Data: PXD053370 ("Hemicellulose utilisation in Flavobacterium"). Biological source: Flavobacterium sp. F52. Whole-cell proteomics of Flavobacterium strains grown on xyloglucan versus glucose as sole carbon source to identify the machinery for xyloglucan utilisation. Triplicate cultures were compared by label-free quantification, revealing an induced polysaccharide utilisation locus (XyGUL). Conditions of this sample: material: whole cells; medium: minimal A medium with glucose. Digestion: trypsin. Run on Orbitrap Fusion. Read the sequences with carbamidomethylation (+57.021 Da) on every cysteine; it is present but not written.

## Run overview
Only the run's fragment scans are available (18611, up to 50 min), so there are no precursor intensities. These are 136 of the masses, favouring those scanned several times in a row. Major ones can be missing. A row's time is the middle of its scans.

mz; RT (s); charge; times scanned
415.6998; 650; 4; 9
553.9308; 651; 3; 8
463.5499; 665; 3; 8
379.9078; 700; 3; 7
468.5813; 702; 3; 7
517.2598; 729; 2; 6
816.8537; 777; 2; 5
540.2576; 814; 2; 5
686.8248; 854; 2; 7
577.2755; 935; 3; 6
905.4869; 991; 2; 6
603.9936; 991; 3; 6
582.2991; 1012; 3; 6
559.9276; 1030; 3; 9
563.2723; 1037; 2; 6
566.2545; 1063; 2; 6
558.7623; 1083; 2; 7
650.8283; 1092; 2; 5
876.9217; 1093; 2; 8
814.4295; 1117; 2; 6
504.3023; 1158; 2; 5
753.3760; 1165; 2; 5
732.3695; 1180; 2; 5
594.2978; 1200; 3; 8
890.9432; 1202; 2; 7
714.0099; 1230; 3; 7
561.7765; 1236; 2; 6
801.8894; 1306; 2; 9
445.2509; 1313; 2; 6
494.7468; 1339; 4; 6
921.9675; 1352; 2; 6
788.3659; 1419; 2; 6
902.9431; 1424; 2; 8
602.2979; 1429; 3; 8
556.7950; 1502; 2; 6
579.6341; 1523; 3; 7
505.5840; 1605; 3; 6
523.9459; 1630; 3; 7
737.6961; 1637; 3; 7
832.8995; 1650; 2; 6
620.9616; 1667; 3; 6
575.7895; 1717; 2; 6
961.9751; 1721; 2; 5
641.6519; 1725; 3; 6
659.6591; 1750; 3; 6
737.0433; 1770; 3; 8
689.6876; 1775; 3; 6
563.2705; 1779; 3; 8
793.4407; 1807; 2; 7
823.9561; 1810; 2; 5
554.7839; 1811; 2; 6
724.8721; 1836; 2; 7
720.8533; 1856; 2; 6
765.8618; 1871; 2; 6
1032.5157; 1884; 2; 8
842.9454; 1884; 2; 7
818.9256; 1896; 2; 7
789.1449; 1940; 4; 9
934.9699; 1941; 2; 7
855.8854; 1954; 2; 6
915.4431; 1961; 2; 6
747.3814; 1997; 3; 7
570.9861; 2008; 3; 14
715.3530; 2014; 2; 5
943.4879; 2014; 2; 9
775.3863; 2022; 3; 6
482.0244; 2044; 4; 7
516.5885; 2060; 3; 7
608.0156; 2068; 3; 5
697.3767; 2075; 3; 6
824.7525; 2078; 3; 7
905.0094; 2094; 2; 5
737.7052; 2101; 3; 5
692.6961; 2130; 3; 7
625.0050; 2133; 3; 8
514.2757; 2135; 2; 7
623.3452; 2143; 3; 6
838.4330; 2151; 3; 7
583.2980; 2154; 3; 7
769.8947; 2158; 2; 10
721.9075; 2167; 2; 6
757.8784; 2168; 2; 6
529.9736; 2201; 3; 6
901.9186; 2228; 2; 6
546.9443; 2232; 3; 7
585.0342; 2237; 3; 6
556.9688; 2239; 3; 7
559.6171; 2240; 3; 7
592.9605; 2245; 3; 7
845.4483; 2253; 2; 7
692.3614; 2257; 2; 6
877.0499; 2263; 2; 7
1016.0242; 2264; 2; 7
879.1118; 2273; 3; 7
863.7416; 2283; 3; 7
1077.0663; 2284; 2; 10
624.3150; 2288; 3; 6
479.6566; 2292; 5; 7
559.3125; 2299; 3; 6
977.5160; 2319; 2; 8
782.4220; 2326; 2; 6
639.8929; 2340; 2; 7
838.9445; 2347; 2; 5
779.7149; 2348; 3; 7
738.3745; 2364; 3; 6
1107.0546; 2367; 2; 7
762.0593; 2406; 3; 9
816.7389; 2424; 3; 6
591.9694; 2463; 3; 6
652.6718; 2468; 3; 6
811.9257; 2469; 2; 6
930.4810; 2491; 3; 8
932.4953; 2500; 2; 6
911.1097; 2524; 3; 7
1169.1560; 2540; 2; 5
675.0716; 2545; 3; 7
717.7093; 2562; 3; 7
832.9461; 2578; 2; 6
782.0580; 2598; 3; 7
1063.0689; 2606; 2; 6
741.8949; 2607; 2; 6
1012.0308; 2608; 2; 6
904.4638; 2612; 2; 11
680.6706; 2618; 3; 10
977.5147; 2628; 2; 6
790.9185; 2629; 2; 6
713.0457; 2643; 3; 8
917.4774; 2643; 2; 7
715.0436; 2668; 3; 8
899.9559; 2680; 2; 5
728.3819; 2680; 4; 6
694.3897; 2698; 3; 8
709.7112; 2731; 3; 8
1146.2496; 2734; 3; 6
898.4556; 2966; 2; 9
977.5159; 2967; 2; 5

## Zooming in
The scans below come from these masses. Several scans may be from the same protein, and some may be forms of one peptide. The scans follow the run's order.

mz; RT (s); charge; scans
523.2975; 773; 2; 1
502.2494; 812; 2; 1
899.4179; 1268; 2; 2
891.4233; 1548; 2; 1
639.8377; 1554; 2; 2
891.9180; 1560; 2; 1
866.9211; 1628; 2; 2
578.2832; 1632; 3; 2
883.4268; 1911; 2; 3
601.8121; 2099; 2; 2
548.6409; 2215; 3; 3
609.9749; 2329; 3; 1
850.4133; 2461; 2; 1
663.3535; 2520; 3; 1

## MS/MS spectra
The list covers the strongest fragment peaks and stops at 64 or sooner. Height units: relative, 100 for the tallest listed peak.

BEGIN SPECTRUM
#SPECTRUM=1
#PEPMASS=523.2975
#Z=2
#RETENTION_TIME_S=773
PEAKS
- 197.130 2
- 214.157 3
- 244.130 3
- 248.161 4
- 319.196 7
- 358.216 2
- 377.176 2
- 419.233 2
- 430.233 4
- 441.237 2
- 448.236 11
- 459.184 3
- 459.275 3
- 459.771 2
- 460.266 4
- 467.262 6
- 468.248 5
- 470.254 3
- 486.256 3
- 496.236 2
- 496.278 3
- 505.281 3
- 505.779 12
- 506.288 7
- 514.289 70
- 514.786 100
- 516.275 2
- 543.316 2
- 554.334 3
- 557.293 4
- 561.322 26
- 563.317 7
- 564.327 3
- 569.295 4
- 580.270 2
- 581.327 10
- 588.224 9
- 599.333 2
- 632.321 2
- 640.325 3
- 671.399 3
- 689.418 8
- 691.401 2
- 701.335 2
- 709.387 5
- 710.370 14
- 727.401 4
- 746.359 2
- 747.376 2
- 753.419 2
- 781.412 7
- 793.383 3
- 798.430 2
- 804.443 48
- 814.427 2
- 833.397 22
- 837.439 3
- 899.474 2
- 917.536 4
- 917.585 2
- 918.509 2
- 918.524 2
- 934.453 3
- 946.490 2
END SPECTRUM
Leading candidate: QIDKLEATK 0.99
What each peak is:
ion	m/z
a2	214.16
int DK	244.13
y2	248.16
y3	319.20
y4-H2O	430.23
b8-H2O^2+	441.24
y4	448.24
y8^2+	459.28
b4-H2O	467.26
b4-NH3	468.25
int DKLE	486.26
prec-H2O^2+	514.29
prec-NH3^2+	514.79
y5-H2O	543.32
y5	561.32
b5-NH3	581.33
y6-H2O	671.40
y6	689.42
b6-H2O	709.39
b6-NH3	710.37
b6	727.40
b7-NH3	781.41
b7	798.43
y7	804.44
b8	899.47
y8	917.54

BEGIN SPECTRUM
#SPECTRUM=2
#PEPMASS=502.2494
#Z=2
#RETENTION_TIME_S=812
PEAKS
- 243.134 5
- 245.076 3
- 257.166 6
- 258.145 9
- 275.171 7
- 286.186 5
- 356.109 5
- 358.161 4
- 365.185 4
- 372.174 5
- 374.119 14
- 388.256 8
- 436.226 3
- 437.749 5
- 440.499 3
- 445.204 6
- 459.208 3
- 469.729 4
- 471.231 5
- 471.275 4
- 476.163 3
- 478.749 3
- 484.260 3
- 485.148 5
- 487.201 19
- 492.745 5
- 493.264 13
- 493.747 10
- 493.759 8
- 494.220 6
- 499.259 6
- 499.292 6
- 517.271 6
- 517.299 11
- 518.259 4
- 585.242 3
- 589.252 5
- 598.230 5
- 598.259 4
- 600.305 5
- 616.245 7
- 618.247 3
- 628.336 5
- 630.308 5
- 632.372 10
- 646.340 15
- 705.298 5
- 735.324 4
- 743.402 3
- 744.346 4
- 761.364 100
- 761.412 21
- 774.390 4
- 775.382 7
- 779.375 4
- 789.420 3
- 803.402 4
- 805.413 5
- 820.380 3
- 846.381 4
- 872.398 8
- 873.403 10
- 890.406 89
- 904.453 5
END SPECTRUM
Leading candidate: IEDEEIQK 0.99
What each peak is:
ion	m/z
b2	243.13
int ED	245.08
y2-NH3	258.15
y2	275.17
int EDE-H2O	356.11
b3	358.16
int EEI	372.17
int EDE	374.12
y3	388.26
a4	459.21
b4	487.20
y4-H2O	499.29
y4	517.30
b5-H2O	598.23
b5	616.25
y5-H2O	628.34
y5	646.34
y6-NH3	744.35
y6	761.36
y7-H2O	872.40
y7	890.41

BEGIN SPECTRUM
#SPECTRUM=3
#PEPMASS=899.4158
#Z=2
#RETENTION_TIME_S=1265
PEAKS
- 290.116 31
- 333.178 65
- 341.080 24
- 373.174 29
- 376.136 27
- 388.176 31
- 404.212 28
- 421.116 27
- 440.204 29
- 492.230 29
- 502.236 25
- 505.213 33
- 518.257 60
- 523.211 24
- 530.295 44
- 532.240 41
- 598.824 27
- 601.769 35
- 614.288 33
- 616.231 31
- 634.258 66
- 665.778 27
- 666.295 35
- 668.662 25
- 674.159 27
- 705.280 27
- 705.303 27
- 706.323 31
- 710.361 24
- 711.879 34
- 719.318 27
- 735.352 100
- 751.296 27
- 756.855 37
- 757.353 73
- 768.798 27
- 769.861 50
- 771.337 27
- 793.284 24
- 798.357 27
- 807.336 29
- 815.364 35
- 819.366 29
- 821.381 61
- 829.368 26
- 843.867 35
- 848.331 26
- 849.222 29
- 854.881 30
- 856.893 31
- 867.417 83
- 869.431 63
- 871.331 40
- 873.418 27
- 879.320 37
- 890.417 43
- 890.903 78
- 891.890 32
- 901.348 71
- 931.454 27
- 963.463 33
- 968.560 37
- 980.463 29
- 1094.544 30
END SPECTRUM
Leading candidate: GVESQGM[Oxidation]ILM[Oxidation]TTNAEGK 0.99
What each peak is:
ion	m/z
y3	333.18
b4	373.17
y4	404.21
y5	518.26
b7	705.28
y14^2+	756.86
y15^2+	821.38
prec-CH4SO^2+	867.42
prec-H2O^2+	890.42
prec-NH3^2+	890.90
b9	931.45
y9-NH3	963.46
y9	980.46

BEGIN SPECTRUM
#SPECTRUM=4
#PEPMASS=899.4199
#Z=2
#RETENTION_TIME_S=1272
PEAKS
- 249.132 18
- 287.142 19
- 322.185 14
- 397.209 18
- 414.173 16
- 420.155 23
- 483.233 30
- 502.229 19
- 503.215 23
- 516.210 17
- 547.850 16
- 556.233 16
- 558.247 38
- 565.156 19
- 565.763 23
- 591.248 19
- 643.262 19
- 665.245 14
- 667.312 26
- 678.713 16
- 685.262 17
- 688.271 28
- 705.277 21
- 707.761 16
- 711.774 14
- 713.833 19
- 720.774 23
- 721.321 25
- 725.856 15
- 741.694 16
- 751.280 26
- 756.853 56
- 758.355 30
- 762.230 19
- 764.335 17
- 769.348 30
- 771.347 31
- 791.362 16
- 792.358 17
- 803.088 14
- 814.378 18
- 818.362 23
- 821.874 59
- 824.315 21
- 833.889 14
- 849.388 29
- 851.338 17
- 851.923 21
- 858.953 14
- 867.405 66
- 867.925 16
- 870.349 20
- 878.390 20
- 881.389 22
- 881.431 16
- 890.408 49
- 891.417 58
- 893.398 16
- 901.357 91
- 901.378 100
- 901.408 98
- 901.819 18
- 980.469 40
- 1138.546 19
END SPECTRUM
The same precursor as scan 3 and at about the same time. Recurring here: that scan's b7, y9 and y14^2+.
Leading candidate: GVESQGM[Oxidation]ILM[Oxidation]TTNAEGK 0.90
What each peak is:
ion	m/z
b6	558.25
b7-NH3	688.27
b7	705.28
y14^2+	756.85
b8	818.36
y8-H2O	849.39
prec-H2O^2+	890.41
y9	980.47

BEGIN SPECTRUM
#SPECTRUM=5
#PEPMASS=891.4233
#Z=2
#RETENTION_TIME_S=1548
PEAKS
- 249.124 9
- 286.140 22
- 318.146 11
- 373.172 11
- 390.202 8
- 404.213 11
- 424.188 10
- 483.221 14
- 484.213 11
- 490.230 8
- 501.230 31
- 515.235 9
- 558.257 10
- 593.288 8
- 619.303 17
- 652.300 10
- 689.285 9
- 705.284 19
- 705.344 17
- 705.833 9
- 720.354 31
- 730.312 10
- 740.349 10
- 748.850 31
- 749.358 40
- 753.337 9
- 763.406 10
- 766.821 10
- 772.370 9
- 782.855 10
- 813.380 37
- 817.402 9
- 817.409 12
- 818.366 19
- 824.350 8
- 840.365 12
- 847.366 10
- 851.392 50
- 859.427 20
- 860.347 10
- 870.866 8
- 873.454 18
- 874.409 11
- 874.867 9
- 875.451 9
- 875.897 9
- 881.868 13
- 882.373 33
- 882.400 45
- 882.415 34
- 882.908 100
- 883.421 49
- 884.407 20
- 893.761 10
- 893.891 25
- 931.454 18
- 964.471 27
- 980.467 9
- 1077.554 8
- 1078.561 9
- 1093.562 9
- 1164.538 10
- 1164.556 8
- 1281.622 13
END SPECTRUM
Against scan 3, the neutral mass is about 15.98 Da lighter. Recurring here: scan 3's b4, b7, b9 and y4. Moved by the same mass, divided by the ion's charge: that scan's y9 to 964.47, y14^2+ to 748.85, y15^2+ to 813.38.
Leading candidate: GVESQGM[Oxidation]ILMTTNAEGK 0.99
What each peak is:
ion	m/z
b3	286.14
int GM[Oxidation]I	318.15
b4	373.17
y4	404.21
b5-H2O	483.22
b5-NH3	484.21
b5	501.23
b6	558.26
y6	619.30
b7	705.28
y13^2+	705.34
y7	720.35
y14-NH3^2+	740.35
y14^2+	748.85
y14^2+ iso1	749.36
y15^2+	813.38
b8	818.37
y8	851.39
prec-CH4SO^2+	859.43
prec-H2O^2+	882.42
prec-NH3^2+	882.91
b9	931.45
y9	964.47
y10	1077.55
y10 iso1	1078.56
y12	1281.62

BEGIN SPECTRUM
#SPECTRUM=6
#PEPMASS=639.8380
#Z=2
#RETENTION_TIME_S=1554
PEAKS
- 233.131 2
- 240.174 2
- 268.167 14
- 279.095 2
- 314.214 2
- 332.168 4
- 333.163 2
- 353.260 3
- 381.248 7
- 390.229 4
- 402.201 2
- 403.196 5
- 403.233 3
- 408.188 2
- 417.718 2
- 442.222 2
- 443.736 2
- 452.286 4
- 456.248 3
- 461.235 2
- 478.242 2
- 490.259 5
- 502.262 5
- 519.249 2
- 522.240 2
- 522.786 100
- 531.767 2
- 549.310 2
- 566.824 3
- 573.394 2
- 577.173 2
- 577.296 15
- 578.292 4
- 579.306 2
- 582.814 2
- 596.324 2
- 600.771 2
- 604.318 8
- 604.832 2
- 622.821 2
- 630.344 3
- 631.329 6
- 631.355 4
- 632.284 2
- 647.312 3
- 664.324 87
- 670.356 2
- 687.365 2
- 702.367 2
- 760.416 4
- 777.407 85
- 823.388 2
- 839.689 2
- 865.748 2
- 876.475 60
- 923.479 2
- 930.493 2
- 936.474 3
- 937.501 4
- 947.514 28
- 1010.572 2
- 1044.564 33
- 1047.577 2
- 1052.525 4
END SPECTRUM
Leading candidate: AYPAVISSSVER 0.99
What each peak is:
ion	m/z
int PAV	268.17
int PAVI	381.25
b4	403.20
y3	403.23
y4	490.26
b5	502.26
y10^2+	522.79
y5	577.30
y11^2+	604.32
prec-NH3^2+	631.33
y6	664.32
y7	777.41
y8	876.48
y9-NH3	930.49
y9	947.51
y10	1044.56

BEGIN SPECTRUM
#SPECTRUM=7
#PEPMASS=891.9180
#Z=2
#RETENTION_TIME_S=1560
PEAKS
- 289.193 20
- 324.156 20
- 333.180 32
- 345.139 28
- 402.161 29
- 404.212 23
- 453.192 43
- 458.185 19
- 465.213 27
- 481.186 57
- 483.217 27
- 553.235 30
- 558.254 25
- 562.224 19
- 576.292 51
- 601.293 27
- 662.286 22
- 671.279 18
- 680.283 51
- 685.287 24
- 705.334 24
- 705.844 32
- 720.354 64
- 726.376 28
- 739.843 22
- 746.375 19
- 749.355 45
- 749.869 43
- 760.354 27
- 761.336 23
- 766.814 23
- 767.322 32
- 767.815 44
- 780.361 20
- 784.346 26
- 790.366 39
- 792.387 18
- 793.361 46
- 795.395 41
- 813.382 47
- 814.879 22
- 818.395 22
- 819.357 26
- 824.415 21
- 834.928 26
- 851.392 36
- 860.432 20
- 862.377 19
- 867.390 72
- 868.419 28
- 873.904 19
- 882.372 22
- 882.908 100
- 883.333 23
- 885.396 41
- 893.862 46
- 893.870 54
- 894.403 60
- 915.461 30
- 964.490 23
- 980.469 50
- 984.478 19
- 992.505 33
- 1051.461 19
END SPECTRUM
Leading candidate: GVESQGMILM[Oxidation]TTNAEGK with an M+1 precursor 0.99
What each peak is:
ion	m/z
y3	333.18
int ESQ	345.14
int ESQG	402.16
y4	404.21
b5-H2O	483.22
b6	558.25
y6-H2O	601.29
b7-H2O	671.28
y7	720.35
y15^2+	813.38
y8	867.39
prec-NH3^2+	882.91
b9	915.46
y9	980.47

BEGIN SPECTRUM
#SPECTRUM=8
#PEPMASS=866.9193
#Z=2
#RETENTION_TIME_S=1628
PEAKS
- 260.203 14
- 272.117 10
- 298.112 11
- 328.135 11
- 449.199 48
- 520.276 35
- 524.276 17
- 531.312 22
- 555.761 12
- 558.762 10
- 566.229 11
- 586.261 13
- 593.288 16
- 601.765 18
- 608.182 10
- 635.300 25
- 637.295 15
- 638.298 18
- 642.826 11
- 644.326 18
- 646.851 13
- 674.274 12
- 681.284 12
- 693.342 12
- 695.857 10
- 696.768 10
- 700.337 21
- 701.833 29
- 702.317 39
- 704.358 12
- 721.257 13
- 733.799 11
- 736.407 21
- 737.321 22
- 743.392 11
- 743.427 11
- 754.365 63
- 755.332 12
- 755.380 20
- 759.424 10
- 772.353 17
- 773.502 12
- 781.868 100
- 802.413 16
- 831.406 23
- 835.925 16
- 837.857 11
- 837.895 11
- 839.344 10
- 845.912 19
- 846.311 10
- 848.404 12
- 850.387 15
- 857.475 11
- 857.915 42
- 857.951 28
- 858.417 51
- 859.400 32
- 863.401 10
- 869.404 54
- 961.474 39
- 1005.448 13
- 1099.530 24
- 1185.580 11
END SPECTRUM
Leading candidate: AVYDVSHSDIDAEALK 0.99
What each peak is:
ion	m/z
b4	449.20
y5	531.31
y11^2+	593.29
b11^2+	601.77
b6	635.30
b12^2+	637.30
y12^2+	642.83
y13^2+	700.34
b14^2+	737.32
b7-H2O	754.37
y7	759.42
b7	772.35
y14^2+	781.87
y15^2+	831.41
prec-H2O^2+	857.92
prec-NH3^2+	858.42
b8	859.40
y9	961.47
y11	1185.58

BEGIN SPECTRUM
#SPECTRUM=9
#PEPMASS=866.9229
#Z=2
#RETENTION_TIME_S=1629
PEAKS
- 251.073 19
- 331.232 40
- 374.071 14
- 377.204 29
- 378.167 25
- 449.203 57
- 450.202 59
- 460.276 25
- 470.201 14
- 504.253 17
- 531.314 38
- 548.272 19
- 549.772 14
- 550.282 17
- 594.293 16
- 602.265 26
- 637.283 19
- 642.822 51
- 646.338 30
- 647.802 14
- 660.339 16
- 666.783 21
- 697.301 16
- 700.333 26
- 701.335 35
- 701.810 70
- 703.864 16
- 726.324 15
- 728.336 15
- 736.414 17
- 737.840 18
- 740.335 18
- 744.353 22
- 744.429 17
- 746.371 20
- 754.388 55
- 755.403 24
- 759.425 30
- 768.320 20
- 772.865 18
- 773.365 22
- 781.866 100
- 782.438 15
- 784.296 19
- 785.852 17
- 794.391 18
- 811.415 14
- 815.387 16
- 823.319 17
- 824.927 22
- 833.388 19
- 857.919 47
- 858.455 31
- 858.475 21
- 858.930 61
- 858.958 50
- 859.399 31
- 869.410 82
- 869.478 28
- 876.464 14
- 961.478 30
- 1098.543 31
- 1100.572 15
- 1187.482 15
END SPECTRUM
The same precursor as scan 8 and at about the same time. Recurring here: that scan's b8, b12^2+, y5, y7, y9, y12^2+, y13^2+ and y14^2+.
Leading candidate: AVYDVSHSDIDAEALK 0.99
What each peak is:
ion	m/z
y3	331.23
int VYD	378.17
b4	449.20
y4	460.28
y5	531.31
b5	548.27
y10^2+	549.77
b12^2+	637.28
y12^2+	642.82
y6	646.34
y13^2+	700.33
b13^2+	701.81
y7	759.43
y14-H2O^2+	772.87
y14-NH3^2+	773.37
y14^2+	781.87
prec-H2O^2+	857.92
b8	859.40
y9	961.48
y10	1098.54

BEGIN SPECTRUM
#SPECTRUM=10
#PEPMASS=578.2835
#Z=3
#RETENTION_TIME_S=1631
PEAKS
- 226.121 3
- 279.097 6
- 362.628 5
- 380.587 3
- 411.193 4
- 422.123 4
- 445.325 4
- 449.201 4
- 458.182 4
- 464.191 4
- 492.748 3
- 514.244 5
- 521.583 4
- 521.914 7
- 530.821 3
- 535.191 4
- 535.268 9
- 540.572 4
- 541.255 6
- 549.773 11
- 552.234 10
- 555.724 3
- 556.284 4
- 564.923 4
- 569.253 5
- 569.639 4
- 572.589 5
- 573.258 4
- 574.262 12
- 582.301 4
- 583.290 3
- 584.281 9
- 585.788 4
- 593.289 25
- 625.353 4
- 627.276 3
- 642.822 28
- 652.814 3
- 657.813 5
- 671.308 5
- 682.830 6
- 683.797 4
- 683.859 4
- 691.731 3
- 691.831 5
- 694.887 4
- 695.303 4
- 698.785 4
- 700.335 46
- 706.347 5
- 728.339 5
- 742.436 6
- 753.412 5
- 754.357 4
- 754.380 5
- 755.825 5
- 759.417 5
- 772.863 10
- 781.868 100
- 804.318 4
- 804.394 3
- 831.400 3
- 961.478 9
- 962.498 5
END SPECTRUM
Same neutral mass as scan 9, at another charge and at about the same time. The peaks in common include that scan's b4, y7, y9, y10^2+, y12^2+, y13^2+ and y14^2+.
Leading candidate: AVYDVSHSDIDAEALK 0.99
What each peak is:
ion	m/z
int YD	279.10
b4	449.20
y14^3+	521.58
y14^3+ iso1	521.91
y10-NH3^2+	541.26
y10^2+	549.77
y11-H2O^2+	584.28
y11^2+	593.29
y12^2+	642.82
y13^2+	700.34
y7	759.42
y14-H2O^2+	772.86
y14^2+	781.87
y15^2+	831.40
y9	961.48

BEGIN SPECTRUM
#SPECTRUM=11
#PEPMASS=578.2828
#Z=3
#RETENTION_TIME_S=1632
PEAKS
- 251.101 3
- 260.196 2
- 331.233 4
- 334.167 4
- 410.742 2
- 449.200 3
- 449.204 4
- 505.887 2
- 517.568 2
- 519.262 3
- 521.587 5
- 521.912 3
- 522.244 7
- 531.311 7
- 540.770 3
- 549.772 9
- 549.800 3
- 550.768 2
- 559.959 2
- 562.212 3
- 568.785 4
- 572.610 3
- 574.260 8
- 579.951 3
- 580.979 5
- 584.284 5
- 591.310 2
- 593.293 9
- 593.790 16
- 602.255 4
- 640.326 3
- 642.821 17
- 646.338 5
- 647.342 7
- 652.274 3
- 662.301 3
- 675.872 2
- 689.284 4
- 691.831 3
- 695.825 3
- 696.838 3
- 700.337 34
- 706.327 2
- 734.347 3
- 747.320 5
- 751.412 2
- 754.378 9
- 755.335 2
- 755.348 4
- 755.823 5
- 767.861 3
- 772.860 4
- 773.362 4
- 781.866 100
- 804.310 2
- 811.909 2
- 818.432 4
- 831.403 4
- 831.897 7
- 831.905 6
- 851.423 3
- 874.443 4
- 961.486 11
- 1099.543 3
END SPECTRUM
The same precursor as scan 10 and at about the same time. Shared peaks include that scan's b4, y9, y10^2+, y11^2+, y12^2+, y13^2+, y14^2+ and y15^2+.
Leading candidate: AVYDVSHSDIDAEALK 0.99
What each peak is:
ion	m/z
y2	260.20
y3	331.23
b4	449.20
y5	531.31
y10-H2O^2+	540.77
y10^2+	549.77
prec-NH3^3+	572.61
y11-H2O^2+	584.28
y11^2+	593.29
y12^2+	642.82
y6	646.34
y13-NH3^2+	691.83
y13^2+	700.34
y14-H2O^2+	772.86
y14-NH3^2+	773.36
y14^2+	781.87
y15^2+	831.40
y15^2+ iso1	831.90
y15^2+ iso1	831.91
y8	874.44
y9	961.49

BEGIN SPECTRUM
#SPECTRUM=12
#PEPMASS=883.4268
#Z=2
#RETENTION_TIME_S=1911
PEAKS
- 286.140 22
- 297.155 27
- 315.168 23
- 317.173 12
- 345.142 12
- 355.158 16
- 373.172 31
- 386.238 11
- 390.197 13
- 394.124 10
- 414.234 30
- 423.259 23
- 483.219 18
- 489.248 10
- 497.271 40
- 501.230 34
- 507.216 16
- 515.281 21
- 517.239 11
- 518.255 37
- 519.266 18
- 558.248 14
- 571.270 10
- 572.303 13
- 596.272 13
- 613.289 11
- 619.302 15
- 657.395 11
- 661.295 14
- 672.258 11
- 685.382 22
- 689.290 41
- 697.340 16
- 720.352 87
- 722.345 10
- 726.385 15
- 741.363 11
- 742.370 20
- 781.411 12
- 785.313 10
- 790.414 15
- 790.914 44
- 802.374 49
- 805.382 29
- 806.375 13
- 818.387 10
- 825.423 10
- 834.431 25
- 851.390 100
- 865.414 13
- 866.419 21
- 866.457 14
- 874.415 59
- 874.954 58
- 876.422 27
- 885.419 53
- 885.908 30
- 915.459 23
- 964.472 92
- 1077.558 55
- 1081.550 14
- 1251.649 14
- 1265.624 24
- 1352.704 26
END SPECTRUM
Against scan 5, the neutral mass is about 15.99 Da lighter. The peaks in common include scan 5's b4, b5, b6, y6, y7, y8, y9 and y10. Moved by the same mass, divided by the ion's charge: that scan's b7 to 689.29, b8 to 802.37, b9 to 915.46, y12 to 1265.62, y13^2+ to 697.34.
Leading candidate: GVESQGMILMTTNAEGK 0.99
What each peak is:
ion	m/z
b3	286.14
y3-H2O	315.17
int ESQ	345.14
b4-H2O	355.16
b4	373.17
b5-H2O	483.22
b5	501.23
y5	518.26
b6	558.25
y6	619.30
a7	661.30
b7-NH3	672.26
b7	689.29
y13^2+	697.34
y7	720.35
b8	802.37
y15^2+	805.38
y8	851.39
prec-H2O^2+	874.42
b9	915.46
y9	964.47
y10	1077.56
y12	1265.62

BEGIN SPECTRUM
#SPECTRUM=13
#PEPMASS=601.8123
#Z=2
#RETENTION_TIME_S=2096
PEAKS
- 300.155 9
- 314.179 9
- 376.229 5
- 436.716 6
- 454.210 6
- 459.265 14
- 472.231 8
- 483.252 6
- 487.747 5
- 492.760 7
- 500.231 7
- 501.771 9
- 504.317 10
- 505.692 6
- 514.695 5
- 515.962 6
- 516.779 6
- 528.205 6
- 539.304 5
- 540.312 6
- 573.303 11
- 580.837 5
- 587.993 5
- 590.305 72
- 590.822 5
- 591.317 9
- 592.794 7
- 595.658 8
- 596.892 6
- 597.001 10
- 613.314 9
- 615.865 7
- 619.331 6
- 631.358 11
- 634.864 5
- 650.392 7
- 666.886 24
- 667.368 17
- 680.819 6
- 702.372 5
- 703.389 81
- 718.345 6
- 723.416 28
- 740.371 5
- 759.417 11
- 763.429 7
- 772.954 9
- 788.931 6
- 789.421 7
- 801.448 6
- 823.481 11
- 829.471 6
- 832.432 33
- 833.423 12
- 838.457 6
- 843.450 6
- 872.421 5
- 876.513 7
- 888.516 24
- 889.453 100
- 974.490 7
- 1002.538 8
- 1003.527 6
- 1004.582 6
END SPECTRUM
Leading candidate: EALGELMNVAR 0.99
What each peak is:
ion	m/z
int LGE	300.16
y8-NH3^2+	436.72
y4	459.27
b5	500.23
y9^2+	501.77
y5	590.31
b6	613.31
y6	703.39
y7	832.43
y8-NH3	872.42
y8	889.45
y9	1002.54

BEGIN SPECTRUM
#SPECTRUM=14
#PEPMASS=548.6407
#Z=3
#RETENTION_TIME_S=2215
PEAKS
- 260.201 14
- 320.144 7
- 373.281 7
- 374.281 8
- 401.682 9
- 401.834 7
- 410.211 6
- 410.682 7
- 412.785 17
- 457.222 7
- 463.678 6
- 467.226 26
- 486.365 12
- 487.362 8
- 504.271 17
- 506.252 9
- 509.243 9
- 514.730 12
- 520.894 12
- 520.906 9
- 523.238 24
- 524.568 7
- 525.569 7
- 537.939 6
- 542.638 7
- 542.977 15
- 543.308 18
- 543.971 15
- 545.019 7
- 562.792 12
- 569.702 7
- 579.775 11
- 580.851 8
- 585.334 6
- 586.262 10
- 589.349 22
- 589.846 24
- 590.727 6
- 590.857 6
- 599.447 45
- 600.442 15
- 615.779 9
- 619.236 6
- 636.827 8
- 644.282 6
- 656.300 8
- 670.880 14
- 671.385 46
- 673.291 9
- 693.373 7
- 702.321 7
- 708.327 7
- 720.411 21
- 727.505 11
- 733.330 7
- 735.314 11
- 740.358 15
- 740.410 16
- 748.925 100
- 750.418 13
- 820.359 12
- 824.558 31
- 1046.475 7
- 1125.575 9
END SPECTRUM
Leading candidate: FGVYHESPQLILIK 0.99
What each peak is:
ion	m/z
y2	260.20
y3	373.28
b7-H2O^2+	401.68
b7^2+	410.68
y7^2+	412.79
b4	467.23
y4	486.37
b9-NH3^2+	514.73
b9^2+	523.24
prec-H2O^3+	542.64
b10^2+	579.78
y10^2+	589.35
y10^2+ iso1	589.85
y5	599.45
y11^2+	670.88
y12^2+	720.41
y6	727.51
b6	733.33
b13-H2O^2+	740.41
y13^2+	748.93
b7	820.36
y7	824.56

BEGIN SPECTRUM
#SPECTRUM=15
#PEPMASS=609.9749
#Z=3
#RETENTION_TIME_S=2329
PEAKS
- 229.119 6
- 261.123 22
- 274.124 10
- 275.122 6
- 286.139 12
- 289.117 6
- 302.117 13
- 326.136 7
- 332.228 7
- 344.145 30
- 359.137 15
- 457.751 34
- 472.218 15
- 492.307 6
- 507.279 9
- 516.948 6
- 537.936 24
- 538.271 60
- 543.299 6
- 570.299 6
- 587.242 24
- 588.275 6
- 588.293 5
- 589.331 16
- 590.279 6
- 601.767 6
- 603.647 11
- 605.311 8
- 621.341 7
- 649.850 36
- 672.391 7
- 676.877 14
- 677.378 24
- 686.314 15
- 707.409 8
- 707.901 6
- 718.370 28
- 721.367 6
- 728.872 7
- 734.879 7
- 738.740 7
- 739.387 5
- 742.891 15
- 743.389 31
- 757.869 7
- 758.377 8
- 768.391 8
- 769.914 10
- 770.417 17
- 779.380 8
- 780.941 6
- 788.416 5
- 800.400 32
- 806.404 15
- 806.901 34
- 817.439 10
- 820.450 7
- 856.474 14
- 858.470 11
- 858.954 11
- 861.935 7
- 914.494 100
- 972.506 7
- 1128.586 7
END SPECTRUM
Leading candidate: DLDWGIDVPVEGAEGKK 0.99
What each peak is:
ion	m/z
b2	229.12
int GID	286.14
b3-H2O	326.14
y3	332.23
b3	344.15
int DWG	359.14
y9^2+	457.75
int LDWG	472.22
y10^2+	507.28
b5	587.24
y6	589.33
y12^2+	621.34
y13^2+	649.85
y7	718.37
y14^2+	742.89
y15^2+	800.40
y8	817.44
y9	914.49
y11	1128.59

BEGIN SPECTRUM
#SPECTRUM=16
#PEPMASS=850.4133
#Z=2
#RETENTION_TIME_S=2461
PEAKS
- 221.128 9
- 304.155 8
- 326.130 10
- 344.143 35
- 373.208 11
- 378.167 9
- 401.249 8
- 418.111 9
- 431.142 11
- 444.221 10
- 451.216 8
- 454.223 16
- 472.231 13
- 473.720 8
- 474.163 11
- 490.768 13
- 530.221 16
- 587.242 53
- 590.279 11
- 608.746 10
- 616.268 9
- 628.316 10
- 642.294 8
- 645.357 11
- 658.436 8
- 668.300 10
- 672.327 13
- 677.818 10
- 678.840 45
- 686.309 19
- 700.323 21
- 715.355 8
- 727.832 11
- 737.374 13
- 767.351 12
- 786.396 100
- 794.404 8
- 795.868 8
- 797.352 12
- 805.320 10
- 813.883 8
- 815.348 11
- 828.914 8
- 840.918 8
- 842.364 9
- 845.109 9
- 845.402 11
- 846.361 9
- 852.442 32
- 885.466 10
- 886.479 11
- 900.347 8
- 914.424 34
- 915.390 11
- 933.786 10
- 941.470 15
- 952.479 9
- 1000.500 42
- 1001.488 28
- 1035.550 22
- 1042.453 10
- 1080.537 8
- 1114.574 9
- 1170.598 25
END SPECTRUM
Compared with scan 15, the neutral mass is about 128.09 Da lighter. The peaks in common include scan 15's b3 and b5. Moved by the same mass, divided by the ion's charge: scan 15's y7 to 590.28 (y6 here), y9 to 786.40 (y8 here), y11 to 1000.50 (y10 here), y14^2+ to 678.84 (y13^2+ here).
Leading candidate: DLDWGIDVPVEGAEGK 0.90
What each peak is:
ion	m/z
b3-H2O	326.13
b3	344.14
b4	530.22
b5	587.24
y6	590.28
y7-NH3	672.33
y13^2+	678.84
b6	700.32
y14-NH3^2+	727.83
y8	786.40
b7-H2O	797.35
b7	815.35
y9	885.47
b8	914.42
y10	1000.50
y12	1170.60

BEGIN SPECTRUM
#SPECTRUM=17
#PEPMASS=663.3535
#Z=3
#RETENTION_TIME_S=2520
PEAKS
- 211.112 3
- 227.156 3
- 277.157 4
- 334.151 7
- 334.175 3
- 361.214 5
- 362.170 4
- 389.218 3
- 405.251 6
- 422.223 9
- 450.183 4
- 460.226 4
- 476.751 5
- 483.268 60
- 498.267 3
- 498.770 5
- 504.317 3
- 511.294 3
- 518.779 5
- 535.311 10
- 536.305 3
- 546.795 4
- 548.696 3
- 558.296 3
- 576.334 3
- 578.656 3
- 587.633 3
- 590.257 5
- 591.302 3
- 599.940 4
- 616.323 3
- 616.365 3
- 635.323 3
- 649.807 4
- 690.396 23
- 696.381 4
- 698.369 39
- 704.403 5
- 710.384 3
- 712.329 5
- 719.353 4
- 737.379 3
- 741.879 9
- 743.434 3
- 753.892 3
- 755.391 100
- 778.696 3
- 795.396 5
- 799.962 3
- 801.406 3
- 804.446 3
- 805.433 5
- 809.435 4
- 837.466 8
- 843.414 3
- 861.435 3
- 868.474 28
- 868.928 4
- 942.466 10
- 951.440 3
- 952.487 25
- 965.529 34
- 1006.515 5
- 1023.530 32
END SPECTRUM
Leading candidate: KLYVWFDAPIGYISSTK 0.99
What each peak is:
ion	m/z
int IGY	334.18
b3	405.25
y4	422.22
b7^2+	476.75
y9^2+	483.27
b4	504.32
y5	535.31
b5	690.40
y6	698.37
y7-H2O	737.38
y7	755.39
b6	837.47
y8	868.47
b7	952.49
y9	965.53
b8	1023.53

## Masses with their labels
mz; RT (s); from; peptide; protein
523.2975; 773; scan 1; QIDKLEATK; metG
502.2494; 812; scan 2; IEDEEIQK; metG
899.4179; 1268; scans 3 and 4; GVESQGM[Oxidation]ILM[Oxidation]TTNAEGK; metG
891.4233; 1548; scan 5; GVESQGM[Oxidation]ILMTTNAEGK; metG
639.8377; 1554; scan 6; AYPAVISSSVER; metG
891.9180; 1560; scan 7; GVESQGMILM[Oxidation]TTNAEGK with an M+1 precursor; metG
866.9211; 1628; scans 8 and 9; AVYDVSHSDIDAEALK; Bacillithiol system protein YtxJ (A0ABY0LRH1)
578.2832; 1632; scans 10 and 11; AVYDVSHSDIDAEALK; Bacillithiol system protein YtxJ (A0ABY0LRH1)
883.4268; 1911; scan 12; GVESQGMILMTTNAEGK; metG
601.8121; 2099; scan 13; EALGELMNVAR; metG
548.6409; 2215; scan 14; FGVYHESPQLILIK; Bacillithiol system protein YtxJ (A0ABY0LRH1)
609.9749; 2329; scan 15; DLDWGIDVPVEGAEGKK; metG
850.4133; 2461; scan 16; DLDWGIDVPVEGAEGK; metG
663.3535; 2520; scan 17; KLYVWFDAPIGYISSTK; metG

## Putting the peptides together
- Scans 1, 2, 3, 4, 5, 6, 7, 12, 13, 15, 16 and 17: 8 peptides of Methionine--tRNA ligase (metG, A0AAC9CZI2, Flavobacterium anhuiense). These scans cover residues 239-271, 432-443, 448-458, 573-589 and 678-694 of its 711 residues.
- Scans 8, 9, 10, 11 and 14: 2 peptides of Bacillithiol system protein YtxJ (SAMN02927916_2472, A0ABY0LRH1, Flavobacterium anhuiense). These scans cover residues 94-107 and 111-126 of its 129 residues.